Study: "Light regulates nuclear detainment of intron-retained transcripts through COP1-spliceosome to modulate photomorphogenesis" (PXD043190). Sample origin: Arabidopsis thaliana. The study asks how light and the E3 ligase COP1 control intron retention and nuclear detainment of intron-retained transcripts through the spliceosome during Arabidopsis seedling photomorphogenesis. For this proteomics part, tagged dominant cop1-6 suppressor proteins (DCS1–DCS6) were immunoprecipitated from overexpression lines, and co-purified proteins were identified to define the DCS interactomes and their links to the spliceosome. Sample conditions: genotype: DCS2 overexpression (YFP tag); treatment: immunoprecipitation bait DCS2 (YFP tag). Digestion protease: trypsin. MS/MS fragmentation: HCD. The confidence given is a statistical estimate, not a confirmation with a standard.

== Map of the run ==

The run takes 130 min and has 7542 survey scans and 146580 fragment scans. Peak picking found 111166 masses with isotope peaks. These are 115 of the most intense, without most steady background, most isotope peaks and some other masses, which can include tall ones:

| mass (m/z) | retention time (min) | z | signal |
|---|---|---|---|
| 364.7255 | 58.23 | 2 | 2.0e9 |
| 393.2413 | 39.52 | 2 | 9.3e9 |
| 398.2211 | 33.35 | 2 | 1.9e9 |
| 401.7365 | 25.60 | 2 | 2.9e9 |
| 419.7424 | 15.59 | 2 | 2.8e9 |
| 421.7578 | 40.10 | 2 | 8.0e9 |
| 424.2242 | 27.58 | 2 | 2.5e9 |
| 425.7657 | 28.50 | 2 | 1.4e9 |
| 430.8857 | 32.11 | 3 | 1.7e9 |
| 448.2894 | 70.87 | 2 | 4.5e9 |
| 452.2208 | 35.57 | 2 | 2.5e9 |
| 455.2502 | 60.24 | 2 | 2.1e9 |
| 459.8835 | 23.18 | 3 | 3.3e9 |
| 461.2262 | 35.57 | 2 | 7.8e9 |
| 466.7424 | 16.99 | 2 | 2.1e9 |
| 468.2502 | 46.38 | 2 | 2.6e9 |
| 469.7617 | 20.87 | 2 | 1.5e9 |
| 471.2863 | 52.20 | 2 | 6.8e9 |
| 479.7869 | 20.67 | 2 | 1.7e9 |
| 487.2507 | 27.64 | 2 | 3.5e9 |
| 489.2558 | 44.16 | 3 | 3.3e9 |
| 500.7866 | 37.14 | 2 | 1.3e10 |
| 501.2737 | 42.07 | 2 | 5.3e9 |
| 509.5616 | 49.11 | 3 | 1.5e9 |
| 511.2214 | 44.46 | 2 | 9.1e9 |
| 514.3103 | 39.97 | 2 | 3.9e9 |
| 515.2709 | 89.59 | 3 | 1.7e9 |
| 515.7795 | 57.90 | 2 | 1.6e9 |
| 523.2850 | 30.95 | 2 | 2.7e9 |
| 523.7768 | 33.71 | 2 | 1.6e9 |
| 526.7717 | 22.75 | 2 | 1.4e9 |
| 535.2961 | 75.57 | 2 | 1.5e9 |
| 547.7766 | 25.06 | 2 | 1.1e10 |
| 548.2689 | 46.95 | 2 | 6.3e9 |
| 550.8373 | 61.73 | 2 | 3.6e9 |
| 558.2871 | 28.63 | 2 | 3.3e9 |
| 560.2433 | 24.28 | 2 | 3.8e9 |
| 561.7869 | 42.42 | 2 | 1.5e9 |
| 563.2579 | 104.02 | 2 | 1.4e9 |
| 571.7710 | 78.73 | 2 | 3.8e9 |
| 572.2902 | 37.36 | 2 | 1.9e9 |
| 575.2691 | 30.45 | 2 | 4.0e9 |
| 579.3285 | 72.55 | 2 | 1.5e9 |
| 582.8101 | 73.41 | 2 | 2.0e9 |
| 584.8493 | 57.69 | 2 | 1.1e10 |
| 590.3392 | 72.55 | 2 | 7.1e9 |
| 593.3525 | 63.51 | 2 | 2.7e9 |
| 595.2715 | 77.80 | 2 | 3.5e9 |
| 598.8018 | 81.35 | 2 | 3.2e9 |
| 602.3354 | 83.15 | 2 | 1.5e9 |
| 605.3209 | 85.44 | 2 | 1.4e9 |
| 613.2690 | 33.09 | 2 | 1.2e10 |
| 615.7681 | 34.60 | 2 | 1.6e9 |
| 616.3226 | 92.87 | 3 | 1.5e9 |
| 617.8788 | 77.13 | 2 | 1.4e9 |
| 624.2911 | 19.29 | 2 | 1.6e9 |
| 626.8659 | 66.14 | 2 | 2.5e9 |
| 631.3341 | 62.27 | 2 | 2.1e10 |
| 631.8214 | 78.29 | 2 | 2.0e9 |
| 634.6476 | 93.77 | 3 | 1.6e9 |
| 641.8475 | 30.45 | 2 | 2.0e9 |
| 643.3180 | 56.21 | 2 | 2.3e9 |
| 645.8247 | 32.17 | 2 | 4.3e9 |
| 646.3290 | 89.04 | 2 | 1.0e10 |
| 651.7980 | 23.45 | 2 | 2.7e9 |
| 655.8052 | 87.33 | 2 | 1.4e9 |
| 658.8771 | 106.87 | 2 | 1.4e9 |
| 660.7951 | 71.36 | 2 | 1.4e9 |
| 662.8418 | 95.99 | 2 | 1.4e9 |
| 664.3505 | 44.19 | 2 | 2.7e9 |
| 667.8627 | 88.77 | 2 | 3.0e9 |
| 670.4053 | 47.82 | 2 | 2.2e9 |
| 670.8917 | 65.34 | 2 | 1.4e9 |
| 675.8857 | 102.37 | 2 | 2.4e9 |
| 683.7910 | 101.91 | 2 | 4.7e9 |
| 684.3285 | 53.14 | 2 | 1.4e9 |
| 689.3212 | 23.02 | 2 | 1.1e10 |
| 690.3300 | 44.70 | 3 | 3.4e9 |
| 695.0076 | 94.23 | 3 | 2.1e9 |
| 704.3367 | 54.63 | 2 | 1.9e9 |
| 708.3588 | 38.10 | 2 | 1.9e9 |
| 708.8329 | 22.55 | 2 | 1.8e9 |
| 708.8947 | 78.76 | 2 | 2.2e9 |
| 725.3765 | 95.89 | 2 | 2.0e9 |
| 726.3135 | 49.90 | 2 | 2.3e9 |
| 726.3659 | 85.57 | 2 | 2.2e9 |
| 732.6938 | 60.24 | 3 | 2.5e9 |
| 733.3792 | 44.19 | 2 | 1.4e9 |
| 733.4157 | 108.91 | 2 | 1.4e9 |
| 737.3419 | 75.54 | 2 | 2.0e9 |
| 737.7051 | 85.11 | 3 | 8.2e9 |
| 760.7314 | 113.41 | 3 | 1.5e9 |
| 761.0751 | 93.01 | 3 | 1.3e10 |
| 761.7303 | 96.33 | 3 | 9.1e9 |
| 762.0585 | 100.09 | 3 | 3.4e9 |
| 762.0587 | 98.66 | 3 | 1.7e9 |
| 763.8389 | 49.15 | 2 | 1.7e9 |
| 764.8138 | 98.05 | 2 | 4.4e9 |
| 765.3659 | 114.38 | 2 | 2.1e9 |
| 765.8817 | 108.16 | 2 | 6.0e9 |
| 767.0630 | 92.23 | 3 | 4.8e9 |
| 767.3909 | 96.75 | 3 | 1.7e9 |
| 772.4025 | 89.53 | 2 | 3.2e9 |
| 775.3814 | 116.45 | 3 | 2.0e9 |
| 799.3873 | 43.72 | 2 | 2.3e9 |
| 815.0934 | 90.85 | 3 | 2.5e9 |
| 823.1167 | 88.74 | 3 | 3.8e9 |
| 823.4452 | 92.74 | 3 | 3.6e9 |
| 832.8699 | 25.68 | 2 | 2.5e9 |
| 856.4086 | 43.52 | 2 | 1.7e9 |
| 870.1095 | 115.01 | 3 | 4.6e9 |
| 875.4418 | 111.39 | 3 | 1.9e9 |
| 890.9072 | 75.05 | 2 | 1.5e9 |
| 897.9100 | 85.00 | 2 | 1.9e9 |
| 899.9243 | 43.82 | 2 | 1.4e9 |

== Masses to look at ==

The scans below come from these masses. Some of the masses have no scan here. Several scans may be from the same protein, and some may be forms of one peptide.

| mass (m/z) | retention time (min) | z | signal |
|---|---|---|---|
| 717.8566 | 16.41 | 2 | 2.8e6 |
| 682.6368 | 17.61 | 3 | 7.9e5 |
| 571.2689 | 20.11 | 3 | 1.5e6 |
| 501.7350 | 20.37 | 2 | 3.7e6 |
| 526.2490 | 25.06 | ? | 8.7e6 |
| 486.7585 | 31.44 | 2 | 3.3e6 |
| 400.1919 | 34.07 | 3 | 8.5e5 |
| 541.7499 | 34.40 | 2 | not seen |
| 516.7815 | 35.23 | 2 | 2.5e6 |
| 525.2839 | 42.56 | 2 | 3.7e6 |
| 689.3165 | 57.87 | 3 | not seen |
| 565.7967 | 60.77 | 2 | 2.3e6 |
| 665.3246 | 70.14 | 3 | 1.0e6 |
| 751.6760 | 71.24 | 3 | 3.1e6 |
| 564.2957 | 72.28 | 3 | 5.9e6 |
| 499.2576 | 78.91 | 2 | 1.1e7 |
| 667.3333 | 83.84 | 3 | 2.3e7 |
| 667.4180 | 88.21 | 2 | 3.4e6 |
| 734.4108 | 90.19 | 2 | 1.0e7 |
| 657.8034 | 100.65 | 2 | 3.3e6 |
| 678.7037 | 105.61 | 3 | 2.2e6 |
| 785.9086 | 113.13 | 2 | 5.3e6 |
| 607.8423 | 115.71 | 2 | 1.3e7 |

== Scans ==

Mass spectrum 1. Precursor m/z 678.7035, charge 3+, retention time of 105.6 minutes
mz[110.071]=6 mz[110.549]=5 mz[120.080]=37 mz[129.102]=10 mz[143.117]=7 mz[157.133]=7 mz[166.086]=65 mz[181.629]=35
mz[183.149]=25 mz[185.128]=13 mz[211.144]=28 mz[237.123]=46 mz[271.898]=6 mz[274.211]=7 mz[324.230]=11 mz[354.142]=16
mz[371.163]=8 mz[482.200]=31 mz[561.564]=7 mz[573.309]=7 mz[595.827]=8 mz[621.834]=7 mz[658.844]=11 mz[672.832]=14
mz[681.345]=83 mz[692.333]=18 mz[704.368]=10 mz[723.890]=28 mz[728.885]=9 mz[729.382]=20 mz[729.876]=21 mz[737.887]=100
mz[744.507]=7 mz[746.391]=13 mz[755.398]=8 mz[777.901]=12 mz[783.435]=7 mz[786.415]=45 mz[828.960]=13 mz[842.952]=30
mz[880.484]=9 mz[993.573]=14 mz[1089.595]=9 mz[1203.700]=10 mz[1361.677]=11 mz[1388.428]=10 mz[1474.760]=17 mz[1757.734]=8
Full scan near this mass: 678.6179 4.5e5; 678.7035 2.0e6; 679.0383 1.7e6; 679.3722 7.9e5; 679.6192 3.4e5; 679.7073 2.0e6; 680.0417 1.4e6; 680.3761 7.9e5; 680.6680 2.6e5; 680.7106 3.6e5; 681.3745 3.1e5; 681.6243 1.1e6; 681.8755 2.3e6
Match: TDHQPIKEGALGNIPIIAF
Confidence in the match: high
Labelled peaks:
110.07	H immonium
120.08	F immonium
157.13	int(AL-CO)
166.09	y1
183.15	int(PI-CO)
185.13	int(AL)
211.14	int(PI)
237.12	y2
324.23	int(IPI)
354.14	b3
482.20	b4
672.83	b13-NH3++
681.35	b13++
692.33	b6
728.89	b14-H2O++
729.38	b14-NH3++
737.89	b14++
777.90	b15-NH3++
786.42	b15++
842.95	b16++
1361.68	b13
1474.76	b14

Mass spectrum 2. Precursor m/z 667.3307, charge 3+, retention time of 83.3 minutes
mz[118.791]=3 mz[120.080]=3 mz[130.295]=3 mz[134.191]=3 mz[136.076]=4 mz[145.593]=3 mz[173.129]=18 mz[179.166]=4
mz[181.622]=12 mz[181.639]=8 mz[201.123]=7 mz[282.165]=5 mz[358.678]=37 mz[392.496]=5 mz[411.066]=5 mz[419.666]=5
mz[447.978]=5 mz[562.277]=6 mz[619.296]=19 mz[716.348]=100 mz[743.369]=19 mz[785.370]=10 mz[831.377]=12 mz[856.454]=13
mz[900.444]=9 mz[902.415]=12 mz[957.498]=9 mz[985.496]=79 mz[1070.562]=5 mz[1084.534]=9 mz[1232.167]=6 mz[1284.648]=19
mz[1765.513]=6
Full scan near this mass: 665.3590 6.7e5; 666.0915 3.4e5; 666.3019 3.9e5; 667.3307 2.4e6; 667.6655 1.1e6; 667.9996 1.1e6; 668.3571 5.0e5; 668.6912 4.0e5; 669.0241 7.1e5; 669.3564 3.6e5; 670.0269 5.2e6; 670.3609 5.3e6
Match: SLVGRDDLEIADPGSNWR
Confidence in the match: high
Labelled peaks:
173.13	a2
201.12	b2
358.68	y6++
562.28	y4
619.30	y5
716.35	y6
743.37	b7
831.38	y7
856.45	b8
900.44	y16++
902.42	y8
957.50	a9
985.50	b9
1284.65	b12

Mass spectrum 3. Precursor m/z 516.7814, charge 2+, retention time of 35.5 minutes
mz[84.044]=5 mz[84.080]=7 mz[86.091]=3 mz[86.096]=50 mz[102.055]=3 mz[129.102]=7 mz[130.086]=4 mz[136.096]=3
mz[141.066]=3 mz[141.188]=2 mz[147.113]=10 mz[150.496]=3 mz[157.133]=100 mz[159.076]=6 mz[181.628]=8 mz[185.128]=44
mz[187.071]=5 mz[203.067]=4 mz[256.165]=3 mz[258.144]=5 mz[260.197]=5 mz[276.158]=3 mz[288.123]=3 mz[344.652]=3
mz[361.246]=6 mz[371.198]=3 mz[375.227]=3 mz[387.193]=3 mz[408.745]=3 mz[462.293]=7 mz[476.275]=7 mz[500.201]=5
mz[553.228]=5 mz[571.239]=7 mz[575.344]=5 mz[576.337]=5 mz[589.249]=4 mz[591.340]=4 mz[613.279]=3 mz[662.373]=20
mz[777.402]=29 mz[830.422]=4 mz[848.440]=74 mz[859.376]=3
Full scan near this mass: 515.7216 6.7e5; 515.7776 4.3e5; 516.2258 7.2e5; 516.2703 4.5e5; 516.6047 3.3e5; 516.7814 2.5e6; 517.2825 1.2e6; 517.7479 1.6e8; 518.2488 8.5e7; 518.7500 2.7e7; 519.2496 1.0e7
Match: ALADAETTIK
Confidence in the match: high
Labelled peaks:
84.04	E-H2O immonium
84.08	K-NH3 immonium
86.10	L/I immonium
102.06	E immonium
129.10	y1-H2O
130.09	y1-NH3
147.11	y1
157.13	a2
159.08	int(AD-CO)
185.13	b2
187.07	int(AD)
256.17	b3
260.20	y2
361.25	y3
371.20	b4
462.29	y4
591.34	y5
662.37	y6
777.40	y7
830.42	y8-H2O
848.44	y8
Another precursor seems to contribute: KTDAQADEIVTVEK (3+), giving y2 276.16, y3 375.23, y4 476.28, y5 575.34, b8 859.38

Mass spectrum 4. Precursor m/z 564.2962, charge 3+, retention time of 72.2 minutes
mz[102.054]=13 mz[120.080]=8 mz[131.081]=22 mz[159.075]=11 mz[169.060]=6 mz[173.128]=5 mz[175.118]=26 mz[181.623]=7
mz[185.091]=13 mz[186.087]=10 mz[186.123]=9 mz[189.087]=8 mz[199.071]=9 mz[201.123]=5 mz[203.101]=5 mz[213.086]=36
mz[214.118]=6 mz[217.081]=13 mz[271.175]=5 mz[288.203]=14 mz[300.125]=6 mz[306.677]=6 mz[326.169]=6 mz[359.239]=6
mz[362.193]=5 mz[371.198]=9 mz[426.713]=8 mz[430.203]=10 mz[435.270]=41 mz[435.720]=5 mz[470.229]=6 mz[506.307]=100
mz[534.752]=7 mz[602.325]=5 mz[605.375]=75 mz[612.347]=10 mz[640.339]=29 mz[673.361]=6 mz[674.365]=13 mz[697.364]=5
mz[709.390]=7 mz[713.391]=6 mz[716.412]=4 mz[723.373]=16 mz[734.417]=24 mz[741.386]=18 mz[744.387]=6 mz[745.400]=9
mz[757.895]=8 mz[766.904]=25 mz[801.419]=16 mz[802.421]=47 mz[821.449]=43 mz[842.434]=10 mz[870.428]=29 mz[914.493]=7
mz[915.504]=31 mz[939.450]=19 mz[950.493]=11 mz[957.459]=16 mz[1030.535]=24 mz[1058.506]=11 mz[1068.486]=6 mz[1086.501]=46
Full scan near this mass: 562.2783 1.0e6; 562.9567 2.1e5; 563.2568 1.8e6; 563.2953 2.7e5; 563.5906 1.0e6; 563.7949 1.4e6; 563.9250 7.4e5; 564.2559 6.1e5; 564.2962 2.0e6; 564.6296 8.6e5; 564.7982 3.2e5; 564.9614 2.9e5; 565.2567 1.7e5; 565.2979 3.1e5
Match: SADRPLTESEVAFLR
Confidence in the match: high
Labelled peaks:
102.05	E immonium
120.08	F immonium
131.08	a2
159.08	b2
175.12	y1
189.09	int(ES-CO)
199.07	int(ES-H2O)
217.08	int(ES)
271.18	y2-NH3
288.20	y2
362.19	b7-H2O++
371.20	b7++
426.71	b8-H2O++
430.20	b4
435.27	y3
435.72	b8++
470.23	b9-H2O++
506.31	y4
534.75	b10-H2O++
605.38	y5
612.35	a6
640.34	b6
709.39	y12++
713.39	a7
716.41	y6-H2O
723.37	b7-H2O
734.42	y6
741.39	b7
757.90	y13-H2O++
766.90	y13++
802.42	y14++
821.45	y7
842.43	a8
870.43	b8
939.45	b9-H2O
950.49	y8
957.46	b9
1058.51	a10
1068.49	b10-H2O
1086.50	b10

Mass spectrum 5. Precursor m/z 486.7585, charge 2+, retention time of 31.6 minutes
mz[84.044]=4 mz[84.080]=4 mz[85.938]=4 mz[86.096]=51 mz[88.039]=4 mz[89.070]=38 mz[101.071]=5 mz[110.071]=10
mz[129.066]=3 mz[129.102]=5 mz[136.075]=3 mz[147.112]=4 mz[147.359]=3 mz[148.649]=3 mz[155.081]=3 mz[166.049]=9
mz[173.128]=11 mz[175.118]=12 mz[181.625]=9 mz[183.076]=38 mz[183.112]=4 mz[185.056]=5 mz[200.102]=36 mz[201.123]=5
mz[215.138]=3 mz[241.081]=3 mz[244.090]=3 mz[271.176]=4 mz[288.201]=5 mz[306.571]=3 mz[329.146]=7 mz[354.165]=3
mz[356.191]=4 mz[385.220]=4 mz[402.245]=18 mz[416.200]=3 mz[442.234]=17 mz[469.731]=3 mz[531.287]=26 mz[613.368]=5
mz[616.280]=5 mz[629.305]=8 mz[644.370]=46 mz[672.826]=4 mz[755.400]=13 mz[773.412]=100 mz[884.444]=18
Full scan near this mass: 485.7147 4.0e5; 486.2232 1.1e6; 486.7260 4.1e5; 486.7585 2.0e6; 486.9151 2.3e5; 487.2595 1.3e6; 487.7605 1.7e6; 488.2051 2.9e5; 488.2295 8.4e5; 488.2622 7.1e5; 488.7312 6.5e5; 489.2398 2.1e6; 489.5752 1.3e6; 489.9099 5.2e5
Match: AQELENLR
Confidence in the match: high
Labelled peaks:
84.04	E-H2O immonium
86.10	L/I immonium
101.07	Q immonium
175.12	y1
183.08	b2-NH3
200.10	b2
244.09	int(EN)
271.18	y2-NH3
288.20	y2
329.15	b3
385.22	y3-NH3
402.25	y3
531.29	y4
644.37	y5
755.40	y6-H2O
773.41	y6
884.44	y7-NH3

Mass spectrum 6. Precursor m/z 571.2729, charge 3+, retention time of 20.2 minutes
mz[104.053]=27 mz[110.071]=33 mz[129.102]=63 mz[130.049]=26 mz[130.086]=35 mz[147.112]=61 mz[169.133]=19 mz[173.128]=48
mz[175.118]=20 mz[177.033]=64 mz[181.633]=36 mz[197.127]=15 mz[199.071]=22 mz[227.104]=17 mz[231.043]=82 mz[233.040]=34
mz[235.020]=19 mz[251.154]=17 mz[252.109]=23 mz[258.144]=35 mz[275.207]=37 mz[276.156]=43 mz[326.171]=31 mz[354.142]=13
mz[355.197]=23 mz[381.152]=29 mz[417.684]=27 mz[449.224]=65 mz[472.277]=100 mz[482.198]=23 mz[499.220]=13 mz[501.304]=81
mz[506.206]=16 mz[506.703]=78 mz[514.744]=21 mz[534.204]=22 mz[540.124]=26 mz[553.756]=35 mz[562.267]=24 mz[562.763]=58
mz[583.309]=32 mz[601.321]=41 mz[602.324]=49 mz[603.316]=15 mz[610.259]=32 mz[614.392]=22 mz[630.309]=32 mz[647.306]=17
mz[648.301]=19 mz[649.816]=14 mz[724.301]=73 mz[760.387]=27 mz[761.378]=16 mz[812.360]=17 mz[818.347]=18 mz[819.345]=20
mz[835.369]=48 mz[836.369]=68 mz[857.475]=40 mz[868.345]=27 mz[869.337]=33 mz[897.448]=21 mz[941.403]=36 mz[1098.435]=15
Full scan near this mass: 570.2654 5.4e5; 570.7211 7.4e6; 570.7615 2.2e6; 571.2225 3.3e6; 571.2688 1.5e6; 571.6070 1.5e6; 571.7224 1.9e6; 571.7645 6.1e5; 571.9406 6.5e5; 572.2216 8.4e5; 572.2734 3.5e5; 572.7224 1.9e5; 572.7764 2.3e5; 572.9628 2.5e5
Match: NHETQNMNELPEKK
Confidence in the match: high
Labelled peaks:
104.05	M immonium
110.07	H immonium
129.10	y1-H2O
130.09	y1-NH3
147.11	y1
251.15	y4++
252.11	b2
275.21	y2
354.14	b6-NH3++
355.20	int(PEK)
381.15	b3
482.20	b4
501.30	y4
610.26	b5
614.39	y5
724.30	b6
857.48	y7
1098.44	b9

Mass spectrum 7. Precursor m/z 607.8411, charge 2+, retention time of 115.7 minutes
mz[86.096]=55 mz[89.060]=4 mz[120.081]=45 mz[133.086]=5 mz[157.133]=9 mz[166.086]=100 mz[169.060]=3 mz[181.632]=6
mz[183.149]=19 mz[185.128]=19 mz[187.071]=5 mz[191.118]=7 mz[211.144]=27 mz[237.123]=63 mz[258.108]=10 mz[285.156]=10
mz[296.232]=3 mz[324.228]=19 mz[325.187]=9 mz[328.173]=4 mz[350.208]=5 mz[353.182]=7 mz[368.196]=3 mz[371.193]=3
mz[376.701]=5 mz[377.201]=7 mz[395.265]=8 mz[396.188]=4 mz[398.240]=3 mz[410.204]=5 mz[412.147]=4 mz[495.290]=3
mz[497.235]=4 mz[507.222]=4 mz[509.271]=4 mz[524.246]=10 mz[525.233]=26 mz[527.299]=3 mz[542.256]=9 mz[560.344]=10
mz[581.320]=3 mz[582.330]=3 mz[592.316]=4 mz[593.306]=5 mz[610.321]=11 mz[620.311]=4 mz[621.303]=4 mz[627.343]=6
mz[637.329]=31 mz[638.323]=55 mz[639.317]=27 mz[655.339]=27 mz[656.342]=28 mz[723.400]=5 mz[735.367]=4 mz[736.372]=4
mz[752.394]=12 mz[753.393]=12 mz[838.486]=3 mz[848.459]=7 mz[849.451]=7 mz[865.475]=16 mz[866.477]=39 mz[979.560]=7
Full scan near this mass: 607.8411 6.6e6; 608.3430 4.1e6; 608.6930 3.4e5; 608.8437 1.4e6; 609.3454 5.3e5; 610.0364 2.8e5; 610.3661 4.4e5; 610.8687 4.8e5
Compared with scan 1, this peptide measures about 819.42 Da lighter. Shared peaks include that scan's y1 and y2. Shifted by that mass: scan 1's b13 to 542.26 (b6 here), b14 to 655.34 (b7 here).
Match: EGALGNIPIIAF
Confidence in the match: high
Labelled peaks:
86.10	L/I immonium
120.08	F immonium
157.13	int(AL-CO)
166.09	y1
169.06	b2-H2O
183.15	int(IP-CO)
185.13	int(AL)
187.07	b2
211.14	int(IP)
237.12	y2
258.11	b3
285.16	int(LGN)
324.23	int(IPI)
325.19	int(NIP)
350.21	y3
353.18	b4-H2O
371.19	b4
395.27	int(PIIA)
398.24	int(LGNI)
410.20	b5-H2O
524.25	b6-H2O
525.23	b6-NH3
542.26	b6
560.34	y5
627.34	a7
637.33	b7-H2O
655.34	b7
735.37	b8-NH3
752.39	b8
865.48	b9

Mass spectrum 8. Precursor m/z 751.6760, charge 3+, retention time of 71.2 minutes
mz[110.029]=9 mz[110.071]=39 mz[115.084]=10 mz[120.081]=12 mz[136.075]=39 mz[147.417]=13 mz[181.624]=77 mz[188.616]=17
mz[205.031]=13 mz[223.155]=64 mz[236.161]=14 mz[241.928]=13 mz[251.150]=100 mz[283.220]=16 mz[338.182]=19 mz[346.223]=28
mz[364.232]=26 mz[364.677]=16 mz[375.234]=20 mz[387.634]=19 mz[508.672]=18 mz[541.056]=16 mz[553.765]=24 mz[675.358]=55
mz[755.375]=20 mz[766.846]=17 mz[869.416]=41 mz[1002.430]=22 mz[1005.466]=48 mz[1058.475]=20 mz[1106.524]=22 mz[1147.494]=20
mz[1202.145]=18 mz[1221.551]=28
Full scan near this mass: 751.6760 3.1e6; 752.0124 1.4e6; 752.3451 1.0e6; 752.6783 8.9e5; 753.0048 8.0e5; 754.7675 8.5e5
Match: HLIFEDNYDTGTGDHYSLR
Confidence in the match: high
Labelled peaks:
110.07	H immonium
120.08	F immonium
136.08	Y immonium
223.16	a2
251.15	b2
338.18	y5++
346.22	b3-H2O
364.23	b3
375.23	y3
553.77	y10++
675.36	y5
755.38	b6
869.42	b7
1005.47	y9
1058.48	y18++
1106.52	y10
1147.49	b9
1221.55	y11

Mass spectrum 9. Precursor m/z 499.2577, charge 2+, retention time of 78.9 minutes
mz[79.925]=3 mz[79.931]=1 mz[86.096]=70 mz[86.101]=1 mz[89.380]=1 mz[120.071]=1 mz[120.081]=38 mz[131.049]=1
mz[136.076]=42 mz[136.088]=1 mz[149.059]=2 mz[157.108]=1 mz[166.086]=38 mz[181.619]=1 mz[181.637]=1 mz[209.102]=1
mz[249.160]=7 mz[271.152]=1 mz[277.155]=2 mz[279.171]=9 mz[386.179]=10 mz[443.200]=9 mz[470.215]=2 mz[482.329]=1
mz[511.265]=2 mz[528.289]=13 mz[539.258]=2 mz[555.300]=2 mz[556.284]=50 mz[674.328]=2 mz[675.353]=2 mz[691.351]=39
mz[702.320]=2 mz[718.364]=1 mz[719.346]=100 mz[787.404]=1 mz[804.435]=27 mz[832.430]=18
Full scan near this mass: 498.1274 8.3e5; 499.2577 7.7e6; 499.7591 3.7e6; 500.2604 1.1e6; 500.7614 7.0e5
Match: RNDGIYIF
Confidence in the match: high
Labelled peaks:
86.10	L/I immonium
120.08	F immonium
136.08	Y immonium
166.09	y1
249.16	int(IY-CO)
271.15	b2
277.16	int(IY)
279.17	y2
386.18	b3
443.20	b4
528.29	a5
539.26	b5-NH3
556.28	b5
691.35	a6
702.32	b6-NH3
719.35	b6
804.44	a7
832.43	b7

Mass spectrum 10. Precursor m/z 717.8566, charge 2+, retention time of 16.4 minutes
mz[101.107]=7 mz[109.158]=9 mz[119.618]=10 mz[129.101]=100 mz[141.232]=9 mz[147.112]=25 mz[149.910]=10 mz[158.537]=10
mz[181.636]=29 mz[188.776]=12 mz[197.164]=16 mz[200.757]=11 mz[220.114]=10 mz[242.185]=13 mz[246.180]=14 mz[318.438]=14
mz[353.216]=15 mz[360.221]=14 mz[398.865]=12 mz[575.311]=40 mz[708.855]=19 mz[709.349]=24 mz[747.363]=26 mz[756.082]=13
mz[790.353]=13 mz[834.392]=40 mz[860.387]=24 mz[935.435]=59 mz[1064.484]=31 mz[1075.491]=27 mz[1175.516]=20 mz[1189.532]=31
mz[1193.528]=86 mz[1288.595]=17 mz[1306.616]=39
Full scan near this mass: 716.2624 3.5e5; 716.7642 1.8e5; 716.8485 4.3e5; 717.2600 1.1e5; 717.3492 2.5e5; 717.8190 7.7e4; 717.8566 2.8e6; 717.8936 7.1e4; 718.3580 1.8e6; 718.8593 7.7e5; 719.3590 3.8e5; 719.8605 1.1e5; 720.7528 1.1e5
Match: KLEETSGDSGANVK
Confidence in the match: high
Labelled peaks:
101.11	a1
129.10	y1-H2O
147.11	y1
242.19	b2
246.18	y2
353.22	b3-H2O
360.22	y3
575.31	y6
708.86	precursor-H2O++
709.35	precursor-NH3++
747.36	y8
834.39	y9
860.39	b8
935.44	y10
1064.48	y11
1075.49	b11
1175.52	y12-H2O
1189.53	b12
1193.53	y12
1288.60	b13
1306.62	y13

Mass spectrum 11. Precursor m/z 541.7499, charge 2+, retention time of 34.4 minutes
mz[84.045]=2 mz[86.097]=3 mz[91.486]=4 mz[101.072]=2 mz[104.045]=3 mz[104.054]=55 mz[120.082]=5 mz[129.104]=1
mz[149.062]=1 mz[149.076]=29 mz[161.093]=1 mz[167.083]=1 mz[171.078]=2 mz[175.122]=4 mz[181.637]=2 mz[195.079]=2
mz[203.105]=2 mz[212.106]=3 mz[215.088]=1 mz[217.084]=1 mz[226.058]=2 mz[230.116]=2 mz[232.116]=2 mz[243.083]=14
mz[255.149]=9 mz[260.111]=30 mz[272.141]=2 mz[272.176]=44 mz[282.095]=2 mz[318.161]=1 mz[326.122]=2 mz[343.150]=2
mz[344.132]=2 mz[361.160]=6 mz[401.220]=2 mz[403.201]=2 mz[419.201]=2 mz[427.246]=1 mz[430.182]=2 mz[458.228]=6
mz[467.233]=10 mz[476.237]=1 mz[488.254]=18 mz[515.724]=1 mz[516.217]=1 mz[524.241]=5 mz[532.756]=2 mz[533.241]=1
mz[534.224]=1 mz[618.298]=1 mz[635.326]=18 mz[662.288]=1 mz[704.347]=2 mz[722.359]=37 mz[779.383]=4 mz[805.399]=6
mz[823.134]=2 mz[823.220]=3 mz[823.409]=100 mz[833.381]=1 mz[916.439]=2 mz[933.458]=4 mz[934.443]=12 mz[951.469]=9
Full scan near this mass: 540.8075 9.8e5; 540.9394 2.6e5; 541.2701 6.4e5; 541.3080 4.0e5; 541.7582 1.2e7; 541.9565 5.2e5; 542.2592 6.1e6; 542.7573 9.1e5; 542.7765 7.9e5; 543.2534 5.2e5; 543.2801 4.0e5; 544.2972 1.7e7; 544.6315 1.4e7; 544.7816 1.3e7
Match: MQTSFSEPR
Confidence in the match: high
Labelled peaks:
84.05	E-H2O immonium
101.07	Q immonium
104.05	M immonium
120.08	F immonium
175.12	y1
212.11	int(QT-H2O)
217.08	int(SE)
230.12	int(QT)
232.12	a2
243.08	b2-NH3
255.15	y2-NH3
260.11	b2
272.18	y2
343.15	b3-H2O
344.13	b3-NH3
361.16	b3
401.22	y3
403.20	y7-H2O++
430.18	b4-H2O
467.23	y8-H2O++
476.24	y8++
488.25	y4
532.76	precursor-H2O++
533.24	precursor-NH3++
618.30	y5-NH3
635.33	y5
704.35	y6-H2O
722.36	y6
805.40	y7-H2O
823.41	y7
933.46	y8-H2O
934.44	y8-NH3
951.47	y8

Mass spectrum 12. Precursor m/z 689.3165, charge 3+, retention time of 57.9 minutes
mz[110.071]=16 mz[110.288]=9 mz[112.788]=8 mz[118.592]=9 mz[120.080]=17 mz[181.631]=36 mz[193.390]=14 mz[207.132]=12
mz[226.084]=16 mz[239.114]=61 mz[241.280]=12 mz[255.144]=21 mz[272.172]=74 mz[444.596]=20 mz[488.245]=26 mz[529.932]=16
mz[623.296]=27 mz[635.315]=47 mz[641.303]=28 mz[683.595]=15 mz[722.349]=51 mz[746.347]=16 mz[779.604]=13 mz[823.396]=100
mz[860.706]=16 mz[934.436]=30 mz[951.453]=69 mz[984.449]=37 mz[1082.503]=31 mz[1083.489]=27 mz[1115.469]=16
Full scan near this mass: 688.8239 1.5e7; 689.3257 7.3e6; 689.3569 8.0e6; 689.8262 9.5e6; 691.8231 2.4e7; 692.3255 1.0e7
Relative to scan 11, the neutral mass is about 983.44 Da heavier. Recurring here: that scan's y2, y4, y5, y6, y7 and y8.
Match: HTPGTFTNQMQTSFSEPR
Confidence in the match: high
Labelled peaks:
110.07	H immonium
120.08	F immonium
239.11	b2
255.14	y2-NH3
272.17	y2
488.25	y4
623.30	b6-H2O
635.32	y5
641.30	b6
722.35	y6
823.40	y7
934.44	y8-NH3
951.45	y8
984.45	b9
1082.50	y9

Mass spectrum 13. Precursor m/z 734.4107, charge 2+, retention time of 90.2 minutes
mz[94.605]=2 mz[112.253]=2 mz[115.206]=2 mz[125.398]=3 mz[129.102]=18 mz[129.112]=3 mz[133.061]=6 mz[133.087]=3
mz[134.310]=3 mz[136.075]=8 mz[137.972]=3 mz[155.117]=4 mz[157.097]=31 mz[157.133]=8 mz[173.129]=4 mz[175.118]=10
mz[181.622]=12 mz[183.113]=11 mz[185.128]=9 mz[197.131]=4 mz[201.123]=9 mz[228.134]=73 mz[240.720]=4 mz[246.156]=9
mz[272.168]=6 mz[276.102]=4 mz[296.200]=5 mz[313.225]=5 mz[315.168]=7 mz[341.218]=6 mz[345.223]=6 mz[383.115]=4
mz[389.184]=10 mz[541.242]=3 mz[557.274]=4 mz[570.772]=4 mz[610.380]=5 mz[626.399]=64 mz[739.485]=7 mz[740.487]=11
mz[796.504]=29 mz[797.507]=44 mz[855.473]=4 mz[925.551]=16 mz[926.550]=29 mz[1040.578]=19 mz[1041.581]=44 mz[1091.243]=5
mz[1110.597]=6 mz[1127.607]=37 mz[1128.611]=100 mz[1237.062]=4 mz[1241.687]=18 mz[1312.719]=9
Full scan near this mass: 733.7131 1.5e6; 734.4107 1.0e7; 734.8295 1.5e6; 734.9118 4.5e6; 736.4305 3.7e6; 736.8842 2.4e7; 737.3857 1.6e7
Match: GVALSDEGLPAIVAR
Confidence in the match: high
Labelled peaks:
129.10	a2
129.11	R immonium
157.10	b2
157.13	int(AL-CO)
173.13	int(LS-CO)
175.12	y1
183.11	int(LS-H2O)
185.13	int(AL)
201.12	int(LS)
228.13	b3
246.16	y2
313.23	a4
341.22	b4
345.22	y3
626.40	y6
739.49	y7
796.50	y8
925.55	y9
1040.58	y10
1127.61	y11

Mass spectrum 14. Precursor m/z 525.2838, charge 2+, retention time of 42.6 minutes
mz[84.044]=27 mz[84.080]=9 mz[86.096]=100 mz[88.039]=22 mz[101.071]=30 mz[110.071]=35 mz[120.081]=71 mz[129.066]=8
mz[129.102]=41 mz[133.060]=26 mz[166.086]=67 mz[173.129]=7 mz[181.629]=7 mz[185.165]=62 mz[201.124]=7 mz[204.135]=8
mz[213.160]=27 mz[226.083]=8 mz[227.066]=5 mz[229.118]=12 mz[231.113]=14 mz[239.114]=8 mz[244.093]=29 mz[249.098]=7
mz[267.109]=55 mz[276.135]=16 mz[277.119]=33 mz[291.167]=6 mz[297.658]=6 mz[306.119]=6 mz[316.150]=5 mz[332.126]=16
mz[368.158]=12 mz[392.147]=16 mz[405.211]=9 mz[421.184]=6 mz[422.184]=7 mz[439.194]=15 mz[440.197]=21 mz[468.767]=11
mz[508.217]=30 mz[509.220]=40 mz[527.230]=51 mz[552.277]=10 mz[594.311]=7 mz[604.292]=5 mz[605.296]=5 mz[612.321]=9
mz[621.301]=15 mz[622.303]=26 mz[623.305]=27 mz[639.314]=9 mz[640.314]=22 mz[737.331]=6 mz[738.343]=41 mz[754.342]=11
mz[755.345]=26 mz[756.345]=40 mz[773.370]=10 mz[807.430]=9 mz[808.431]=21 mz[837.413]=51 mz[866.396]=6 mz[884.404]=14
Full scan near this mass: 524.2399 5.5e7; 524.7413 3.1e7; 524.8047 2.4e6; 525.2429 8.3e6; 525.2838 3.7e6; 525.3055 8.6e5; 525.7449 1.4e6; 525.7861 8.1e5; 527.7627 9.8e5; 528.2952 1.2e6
Match: VIVGEFNSGK
Confidence in the match: fairly high
Labelled peaks:
84.04	E-H2O immonium
84.08	K-NH3 immonium
86.10	L/I immonium
120.08	F immonium
129.10	y1-H2O
185.17	a2
204.14	y2
213.16	b2
291.17	y3
405.21	y4
552.28	y5
738.34	y7
837.41	y8

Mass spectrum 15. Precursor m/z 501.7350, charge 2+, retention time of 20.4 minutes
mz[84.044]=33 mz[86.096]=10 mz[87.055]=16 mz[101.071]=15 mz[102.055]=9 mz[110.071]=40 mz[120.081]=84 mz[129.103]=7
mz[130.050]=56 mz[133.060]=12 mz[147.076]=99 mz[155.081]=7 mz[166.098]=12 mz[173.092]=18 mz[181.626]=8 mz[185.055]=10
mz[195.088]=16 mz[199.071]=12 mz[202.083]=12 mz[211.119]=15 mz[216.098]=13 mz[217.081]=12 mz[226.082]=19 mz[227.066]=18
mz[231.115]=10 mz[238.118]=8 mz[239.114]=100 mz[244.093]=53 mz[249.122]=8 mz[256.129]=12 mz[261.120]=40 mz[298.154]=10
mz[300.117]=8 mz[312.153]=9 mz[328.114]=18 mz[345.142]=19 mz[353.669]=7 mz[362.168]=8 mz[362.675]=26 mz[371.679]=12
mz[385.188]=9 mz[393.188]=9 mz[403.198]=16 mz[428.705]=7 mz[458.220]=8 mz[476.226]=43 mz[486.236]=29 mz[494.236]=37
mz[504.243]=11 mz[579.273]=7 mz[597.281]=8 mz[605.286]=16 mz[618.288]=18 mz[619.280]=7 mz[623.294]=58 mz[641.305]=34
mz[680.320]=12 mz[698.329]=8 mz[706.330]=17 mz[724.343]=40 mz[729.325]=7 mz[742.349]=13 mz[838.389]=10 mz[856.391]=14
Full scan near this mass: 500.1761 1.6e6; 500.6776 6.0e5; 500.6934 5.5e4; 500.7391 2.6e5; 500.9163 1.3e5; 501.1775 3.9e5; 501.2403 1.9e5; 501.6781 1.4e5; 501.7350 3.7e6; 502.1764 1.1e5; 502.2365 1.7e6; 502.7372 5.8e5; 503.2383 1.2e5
Match: HTPGTFTNQ
Confidence in the match: high
Labelled peaks:
84.04	Q-NH3 immonium
87.06	N immonium
101.07	Q immonium
110.07	H immonium
120.08	F immonium
130.05	y1-NH3
147.08	y1
155.08	int(PG)
211.12	a2
216.10	int(TN)
231.12	int(TF-H2O)
238.12	int(TPG-H2O)
239.11	b2
244.09	y2-NH3
249.12	int(TF)
256.13	int(TPG)
261.12	y2
312.15	b6-H2O++
345.14	y3-NH3
362.17	y3
362.68	b7-H2O++
371.68	b7++
393.19	b4
403.20	int(PGTF)
428.71	b8++
476.23	b5-H2O
494.24	b5
504.24	int(PGTFT)
618.29	int(PGTFTN)
623.29	b6-H2O
641.31	b6
724.34	b7-H2O
742.35	b7
838.39	b8-H2O
856.39	b8

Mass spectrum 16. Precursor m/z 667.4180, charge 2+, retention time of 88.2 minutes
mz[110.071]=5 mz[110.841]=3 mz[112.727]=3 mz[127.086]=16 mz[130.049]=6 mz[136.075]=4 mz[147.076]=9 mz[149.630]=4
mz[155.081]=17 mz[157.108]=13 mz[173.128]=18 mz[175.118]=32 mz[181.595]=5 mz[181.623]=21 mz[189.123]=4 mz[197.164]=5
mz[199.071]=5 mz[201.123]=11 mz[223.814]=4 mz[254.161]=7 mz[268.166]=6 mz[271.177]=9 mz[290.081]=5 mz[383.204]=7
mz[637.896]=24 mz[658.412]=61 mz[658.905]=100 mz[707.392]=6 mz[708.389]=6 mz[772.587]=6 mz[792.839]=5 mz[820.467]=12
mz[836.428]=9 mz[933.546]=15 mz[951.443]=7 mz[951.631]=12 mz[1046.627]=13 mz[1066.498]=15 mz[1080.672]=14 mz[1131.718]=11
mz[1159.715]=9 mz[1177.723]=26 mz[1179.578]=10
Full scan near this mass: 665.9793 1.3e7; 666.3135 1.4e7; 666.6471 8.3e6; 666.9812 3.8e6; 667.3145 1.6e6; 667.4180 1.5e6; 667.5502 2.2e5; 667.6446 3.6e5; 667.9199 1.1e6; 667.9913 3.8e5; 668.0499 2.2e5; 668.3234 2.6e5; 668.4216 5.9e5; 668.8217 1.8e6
Match: RPELAVPGLLLR
Confidence in the match: high
Labelled peaks:
127.09	int(PG-CO)
155.08	int(PG)
157.11	y1-H2O
175.12	y1
254.16	b2
268.17	int(AVP)
271.18	y2-NH3
383.20	b3
658.41	precursor-H2O++
658.91	precursor-NH3++
820.47	b8
933.55	b9
951.63	y9
1046.63	b10
1080.67	y10
1131.72	a11
1159.72	b11
1177.72	y11

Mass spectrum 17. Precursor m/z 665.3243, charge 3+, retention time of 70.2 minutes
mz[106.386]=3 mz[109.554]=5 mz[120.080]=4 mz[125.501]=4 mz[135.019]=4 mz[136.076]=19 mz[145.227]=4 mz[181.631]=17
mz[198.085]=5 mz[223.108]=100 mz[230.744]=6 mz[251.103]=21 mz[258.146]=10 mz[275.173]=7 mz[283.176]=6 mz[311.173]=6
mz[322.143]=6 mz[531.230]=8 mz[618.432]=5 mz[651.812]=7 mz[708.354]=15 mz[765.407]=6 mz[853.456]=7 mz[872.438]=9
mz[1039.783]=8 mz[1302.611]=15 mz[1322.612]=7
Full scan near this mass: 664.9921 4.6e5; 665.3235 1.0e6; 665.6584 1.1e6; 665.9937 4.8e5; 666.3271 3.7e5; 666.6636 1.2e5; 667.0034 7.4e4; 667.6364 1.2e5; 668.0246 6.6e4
Match: SYAGSLLGNDYHEALQQK
Confidence in the match: fairly high
Labelled peaks:
136.08	Y immonium
223.11	a2
251.10	b2
258.15	y2-NH3
275.17	y2
322.14	b3
651.81	y11++
708.35	y12++
853.46	y7
872.44	y16++
1302.61	y11

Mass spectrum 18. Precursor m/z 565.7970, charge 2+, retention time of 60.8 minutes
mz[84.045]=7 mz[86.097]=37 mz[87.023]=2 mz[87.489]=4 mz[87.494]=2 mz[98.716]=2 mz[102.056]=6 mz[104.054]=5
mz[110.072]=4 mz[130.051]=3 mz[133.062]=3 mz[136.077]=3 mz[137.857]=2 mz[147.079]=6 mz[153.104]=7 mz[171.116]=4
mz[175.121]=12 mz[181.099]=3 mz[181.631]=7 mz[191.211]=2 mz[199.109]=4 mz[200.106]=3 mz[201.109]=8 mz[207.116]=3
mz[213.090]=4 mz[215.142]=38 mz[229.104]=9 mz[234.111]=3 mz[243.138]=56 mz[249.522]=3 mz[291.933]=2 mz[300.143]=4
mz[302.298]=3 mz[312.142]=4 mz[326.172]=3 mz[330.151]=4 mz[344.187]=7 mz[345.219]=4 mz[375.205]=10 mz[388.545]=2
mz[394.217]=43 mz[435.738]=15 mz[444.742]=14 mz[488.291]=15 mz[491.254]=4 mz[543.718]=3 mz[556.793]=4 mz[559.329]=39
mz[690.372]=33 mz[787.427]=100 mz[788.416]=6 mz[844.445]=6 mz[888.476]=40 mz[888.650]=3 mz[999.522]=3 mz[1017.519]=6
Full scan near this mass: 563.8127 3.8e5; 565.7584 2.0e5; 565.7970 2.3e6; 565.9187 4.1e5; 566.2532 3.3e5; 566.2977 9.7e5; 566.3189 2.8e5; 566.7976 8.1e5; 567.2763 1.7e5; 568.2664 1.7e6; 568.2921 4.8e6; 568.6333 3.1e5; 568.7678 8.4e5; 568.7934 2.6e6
Match: LETPMAIAER
Confidence in the match: high
Labelled peaks:
84.05	E-H2O immonium
86.10	L/I immonium
102.06	E immonium
104.05	M immonium
171.12	int(TP-CO)
175.12	y1
181.10	int(TP-H2O)
199.11	int(TP)
201.11	int(PM-CO)
215.14	a2
229.10	int(PM)
243.14	b2
300.14	int(PMA)
312.14	int(TPM-H2O)
330.15	int(TPM)
344.19	b3
375.21	y3
394.22	y7++
435.74	y8-H2O++
444.74	y8++
488.29	y4
559.33	y5
690.37	y6
787.43	y7
888.48	y8
1017.52	y9

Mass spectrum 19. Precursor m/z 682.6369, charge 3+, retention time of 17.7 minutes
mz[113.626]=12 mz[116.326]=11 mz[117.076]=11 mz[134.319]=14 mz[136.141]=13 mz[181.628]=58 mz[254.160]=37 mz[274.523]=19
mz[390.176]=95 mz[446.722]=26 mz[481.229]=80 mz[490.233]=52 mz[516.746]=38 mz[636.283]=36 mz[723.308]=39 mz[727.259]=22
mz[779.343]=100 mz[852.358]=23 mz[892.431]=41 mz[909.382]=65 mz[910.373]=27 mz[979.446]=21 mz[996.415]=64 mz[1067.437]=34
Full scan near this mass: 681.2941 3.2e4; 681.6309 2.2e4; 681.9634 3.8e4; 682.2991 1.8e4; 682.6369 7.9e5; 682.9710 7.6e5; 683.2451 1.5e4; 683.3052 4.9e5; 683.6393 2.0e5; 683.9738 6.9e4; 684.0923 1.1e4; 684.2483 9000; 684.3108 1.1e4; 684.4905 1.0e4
Match: RPHSDADLSASGESGTDESK
Confidence in the match: fairly high
Labelled peaks:
254.16	b2
390.18	b7++
446.72	b8++
481.23	b9-H2O++
490.23	b9++
516.75	b10-H2O++
636.28	y6
723.31	y7
779.34	b7
852.36	y8
892.43	b8
909.38	y9
979.45	b9
996.42	y10
1067.44	y11

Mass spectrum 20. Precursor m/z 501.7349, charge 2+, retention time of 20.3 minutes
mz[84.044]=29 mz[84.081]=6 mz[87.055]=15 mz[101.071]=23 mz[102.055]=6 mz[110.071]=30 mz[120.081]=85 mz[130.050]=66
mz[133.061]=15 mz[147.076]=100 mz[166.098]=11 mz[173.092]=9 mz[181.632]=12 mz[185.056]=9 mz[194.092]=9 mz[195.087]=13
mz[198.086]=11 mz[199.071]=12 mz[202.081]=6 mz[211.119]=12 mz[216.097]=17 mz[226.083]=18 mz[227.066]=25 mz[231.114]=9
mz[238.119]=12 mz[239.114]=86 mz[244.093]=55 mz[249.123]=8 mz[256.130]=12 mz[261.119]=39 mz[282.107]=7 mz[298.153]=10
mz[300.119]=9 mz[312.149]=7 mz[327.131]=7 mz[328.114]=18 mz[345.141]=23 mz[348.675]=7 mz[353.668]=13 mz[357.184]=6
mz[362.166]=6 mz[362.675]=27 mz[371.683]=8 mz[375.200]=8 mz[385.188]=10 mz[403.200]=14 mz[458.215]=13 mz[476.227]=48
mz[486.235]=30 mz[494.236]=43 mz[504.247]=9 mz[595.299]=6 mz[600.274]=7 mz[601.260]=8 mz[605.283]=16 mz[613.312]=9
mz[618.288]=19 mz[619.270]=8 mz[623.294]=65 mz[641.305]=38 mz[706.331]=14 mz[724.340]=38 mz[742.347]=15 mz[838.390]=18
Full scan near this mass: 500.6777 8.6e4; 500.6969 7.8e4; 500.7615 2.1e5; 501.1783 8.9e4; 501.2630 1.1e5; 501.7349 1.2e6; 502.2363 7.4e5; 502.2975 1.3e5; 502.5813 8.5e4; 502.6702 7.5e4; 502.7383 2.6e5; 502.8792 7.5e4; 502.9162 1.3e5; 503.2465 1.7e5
Same precursor as scan 15 and at about the same time. Recurring here: that scan's b2, b5, b6, b7, b7++, y1, y2 and y3.
Match: HTPGTFTNQ
Confidence in the match: high
Labelled peaks:
84.04	Q-NH3 immonium
87.06	N immonium
101.07	Q immonium
110.07	H immonium
120.08	F immonium
130.05	y1-NH3
147.08	y1
198.09	int(TN-H2O)
211.12	a2
216.10	int(TN)
231.11	int(TF-H2O)
238.12	int(TPG-H2O)
239.11	b2
244.09	y2-NH3
249.12	int(TF)
256.13	int(TPG)
261.12	y2
312.15	b6-H2O++
345.14	y3-NH3
362.17	y3
362.68	b7-H2O++
371.68	b7++
403.20	int(PGTF)
476.23	b5-H2O
494.24	b5
504.25	int(PGTFT)
613.31	a6
618.29	int(PGTFTN)
623.29	b6-H2O
641.31	b6
724.34	b7-H2O
742.35	b7
838.39	b8-H2O

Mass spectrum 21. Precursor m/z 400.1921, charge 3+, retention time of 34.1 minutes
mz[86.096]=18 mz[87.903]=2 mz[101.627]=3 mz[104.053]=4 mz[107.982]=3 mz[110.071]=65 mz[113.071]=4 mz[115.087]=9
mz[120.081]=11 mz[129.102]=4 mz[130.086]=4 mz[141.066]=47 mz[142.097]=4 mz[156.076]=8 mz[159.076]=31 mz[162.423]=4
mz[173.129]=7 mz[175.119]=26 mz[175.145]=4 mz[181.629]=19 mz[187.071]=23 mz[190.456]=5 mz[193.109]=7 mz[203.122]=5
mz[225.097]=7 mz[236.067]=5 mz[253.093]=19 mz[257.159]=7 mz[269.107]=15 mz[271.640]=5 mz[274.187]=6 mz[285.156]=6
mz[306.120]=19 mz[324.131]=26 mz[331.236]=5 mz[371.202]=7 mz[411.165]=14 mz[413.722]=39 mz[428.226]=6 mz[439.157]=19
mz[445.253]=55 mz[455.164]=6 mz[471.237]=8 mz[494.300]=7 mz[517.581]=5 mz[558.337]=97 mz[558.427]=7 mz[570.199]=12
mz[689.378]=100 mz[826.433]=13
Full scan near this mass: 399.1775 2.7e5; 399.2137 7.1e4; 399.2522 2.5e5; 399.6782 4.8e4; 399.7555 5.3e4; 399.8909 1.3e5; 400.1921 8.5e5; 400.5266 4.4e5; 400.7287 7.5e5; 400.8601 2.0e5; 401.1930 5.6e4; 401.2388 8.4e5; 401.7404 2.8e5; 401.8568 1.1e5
Match: ADADHMLGNVR
Confidence in the match: high
Labelled peaks:
86.10	L/I immonium
104.05	M immonium
110.07	H immonium
159.08	a2
175.12	y1
187.07	b2
225.10	int(DH-CO)
253.09	int(DH)
257.16	y2-NH3
269.11	int(HM)
274.19	y2
285.16	int(LGN)
324.13	int(ADH)
371.20	y3-NH3
413.72	y7++
428.23	y4-NH3
439.16	int(DADH)
445.25	y4
471.24	y8++
558.34	y5
689.38	y6
826.43	y7

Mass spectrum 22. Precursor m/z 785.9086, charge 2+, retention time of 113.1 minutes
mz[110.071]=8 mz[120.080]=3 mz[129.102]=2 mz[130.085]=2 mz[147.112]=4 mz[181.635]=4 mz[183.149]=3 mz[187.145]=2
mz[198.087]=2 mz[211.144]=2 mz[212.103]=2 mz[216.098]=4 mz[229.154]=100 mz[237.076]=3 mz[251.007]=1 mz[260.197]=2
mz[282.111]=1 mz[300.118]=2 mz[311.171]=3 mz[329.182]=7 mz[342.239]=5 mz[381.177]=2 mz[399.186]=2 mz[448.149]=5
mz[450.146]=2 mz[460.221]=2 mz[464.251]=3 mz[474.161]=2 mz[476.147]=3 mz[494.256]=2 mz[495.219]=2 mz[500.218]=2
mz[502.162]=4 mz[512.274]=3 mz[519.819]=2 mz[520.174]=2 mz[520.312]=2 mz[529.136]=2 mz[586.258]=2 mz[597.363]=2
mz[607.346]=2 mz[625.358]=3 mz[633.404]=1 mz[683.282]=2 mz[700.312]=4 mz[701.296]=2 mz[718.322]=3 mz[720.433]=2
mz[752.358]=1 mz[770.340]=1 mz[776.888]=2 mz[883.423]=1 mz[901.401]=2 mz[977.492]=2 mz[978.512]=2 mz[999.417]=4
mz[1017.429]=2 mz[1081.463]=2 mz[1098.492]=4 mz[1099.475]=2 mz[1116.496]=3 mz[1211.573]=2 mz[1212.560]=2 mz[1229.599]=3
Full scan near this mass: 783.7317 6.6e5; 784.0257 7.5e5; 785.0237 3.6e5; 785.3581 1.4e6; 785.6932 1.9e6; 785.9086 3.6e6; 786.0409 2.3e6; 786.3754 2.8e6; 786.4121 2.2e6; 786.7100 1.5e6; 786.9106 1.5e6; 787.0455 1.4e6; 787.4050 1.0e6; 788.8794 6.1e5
Match: NTLMGSNPDSVLLPL
Confidence in the match: high
Labelled peaks:
198.09	b2-H2O
211.14	y2-H2O
212.10	int(NP)
216.10	b2
229.15	y2
300.12	int(PDS)
311.17	b3-H2O
329.18	b3
342.24	y3
399.19	int(PDSV)
460.22	b4
500.22	b5-NH3
512.27	int(PDSVL)
625.36	int(PDSVLL)
700.31	b7-H2O
701.30	b7-NH3
718.32	b7
999.42	b10-H2O
1017.43	b10
1098.49	b11-H2O
1099.48	b11-NH3
1116.50	b11
1211.57	b12-H2O
1212.56	b12-NH3

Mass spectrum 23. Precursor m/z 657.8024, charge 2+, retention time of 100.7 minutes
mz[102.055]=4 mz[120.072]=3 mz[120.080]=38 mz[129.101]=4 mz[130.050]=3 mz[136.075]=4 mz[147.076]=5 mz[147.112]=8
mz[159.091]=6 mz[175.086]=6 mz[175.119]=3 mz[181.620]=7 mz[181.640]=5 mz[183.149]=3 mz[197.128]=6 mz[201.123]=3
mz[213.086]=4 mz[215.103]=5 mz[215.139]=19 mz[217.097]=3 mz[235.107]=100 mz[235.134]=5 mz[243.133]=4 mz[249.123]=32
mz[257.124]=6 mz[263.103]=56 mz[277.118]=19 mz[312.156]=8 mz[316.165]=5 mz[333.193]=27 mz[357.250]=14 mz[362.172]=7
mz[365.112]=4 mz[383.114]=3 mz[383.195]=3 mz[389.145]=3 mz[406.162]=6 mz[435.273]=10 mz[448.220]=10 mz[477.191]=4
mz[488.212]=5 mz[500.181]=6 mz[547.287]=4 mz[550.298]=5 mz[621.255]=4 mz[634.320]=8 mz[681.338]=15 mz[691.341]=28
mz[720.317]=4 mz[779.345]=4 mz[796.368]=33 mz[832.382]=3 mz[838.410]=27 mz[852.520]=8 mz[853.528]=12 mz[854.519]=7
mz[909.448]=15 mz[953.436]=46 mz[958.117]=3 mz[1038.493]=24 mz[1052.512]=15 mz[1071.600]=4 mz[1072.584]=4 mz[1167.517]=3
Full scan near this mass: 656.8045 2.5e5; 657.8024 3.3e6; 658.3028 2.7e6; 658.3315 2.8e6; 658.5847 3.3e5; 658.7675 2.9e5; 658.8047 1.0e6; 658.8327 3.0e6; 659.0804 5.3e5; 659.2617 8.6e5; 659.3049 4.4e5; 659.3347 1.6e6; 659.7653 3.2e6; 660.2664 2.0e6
Match: DFVDFGSVDWK
Confidence in the match: high
Labelled peaks:
120.08	F immonium
129.10	y1-H2O
147.11	y1
159.09	W immonium
215.10	int(VD)
235.11	a2
263.10	b2
316.17	y2-NH3
333.19	y2
362.17	b3
448.22	y3
488.21	int(SVDW)
547.29	y4
634.32	y5
691.34	y6
838.41	y7
953.44	y8
1052.51	y9
Another precursor seems to contribute: FEELNMDLFR (2+), giving y1 175.12, b2 277.12, b3 406.16, y3 435.27, y4 550.30, y5 681.34

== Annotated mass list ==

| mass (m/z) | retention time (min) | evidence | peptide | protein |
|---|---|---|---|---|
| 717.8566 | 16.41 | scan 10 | KLEETSGDSGANVK | VHA-G1 |
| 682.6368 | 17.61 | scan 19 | RPHSDADLSASGESGTDESK | hypothetical protein (A0A7G2EN65) |
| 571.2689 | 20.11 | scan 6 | NHETQNMNELPEKK | FZL |
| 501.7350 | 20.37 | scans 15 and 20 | HTPGTFTNQ | RPSaA (or a close relative) |
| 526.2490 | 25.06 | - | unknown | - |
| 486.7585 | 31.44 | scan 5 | AQELENLR | F20D22.4 |
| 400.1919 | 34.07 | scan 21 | ADADHMLGNVR | COG4 |
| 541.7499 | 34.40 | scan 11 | MQTSFSEPR | RPSaA (or a close relative) |
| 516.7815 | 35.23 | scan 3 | ALADAETTIK | F20D22.4 |
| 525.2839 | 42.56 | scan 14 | VIVGEFNSGK | FZL |
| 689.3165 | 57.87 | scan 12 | HTPGTFTNQMQTSFSEPR | RPSaA (or a close relative) |
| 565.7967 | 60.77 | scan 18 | LETPMAIAER | FZL |
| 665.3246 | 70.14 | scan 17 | SYAGSLLGNDYHEALQQK | COG4 |
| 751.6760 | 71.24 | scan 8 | HLIFEDNYDTGTGDHYSLR | hypothetical protein (A0A7G2EN65) |
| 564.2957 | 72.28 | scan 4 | SADRPLTESEVAFLR | FZL |
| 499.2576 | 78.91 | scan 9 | RNDGIYIF | RPSaA |
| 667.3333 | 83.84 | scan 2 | SLVGRDDLEIADPGSNWR | FZL |
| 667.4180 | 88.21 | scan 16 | RPELAVPGLLLR | FZL |
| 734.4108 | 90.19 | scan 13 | GVALSDEGLPAIVAR | FZL |
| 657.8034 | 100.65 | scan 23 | DFVDFGSVDWK | hypothetical protein (A0A7G2EN65) |
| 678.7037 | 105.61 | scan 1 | TDHQPIKEGALGNIPIIAF | RPSaA |
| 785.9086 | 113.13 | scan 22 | NTLMGSNPDSVLLPL | FZL |
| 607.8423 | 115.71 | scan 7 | EGALGNIPIIAF | RPSaA |

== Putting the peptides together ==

- Scans 1, 7, 9, 11, 12, 15 and 20: 6 peptides of Small ribosomal subunit protein uS2z (RPSaA, Q08682). These scans cover residues 46-53, 107-124 and 133-151 of its 298 residues. 3 of the peptides could also come from a close relative.
- Scans 2, 4, 6, 13, 14, 16, 18 and 22: 8 peptides of Probable transmembrane GTPase FZO-like, chloroplastic (FZL, Q1KPV0). These scans cover residues 73-84, 157-186, 283-296, 353-362, 456-470, 534-551 and 581-590 of its 912 residues.
- Scans 3 and 5: 2 peptides of F20D22.4 protein (F20D22.4, O64488). These scans cover residues 68-77 and 143-150 of its 358 residues.
- Scans 8, 19 and 23: 3 peptides of hypothetical protein (AT9943_LOCUS11197, A0A7G2EN65). These scans cover residues 32-51, 241-251 and 289-307 of its 623 residues.
- Scans 17 and 21: 2 peptides of Conserved oligomeric Golgi complex subunit 4 (COG4, Q8L838). These scans cover residues 86-96 and 461-478 of its 738 residues.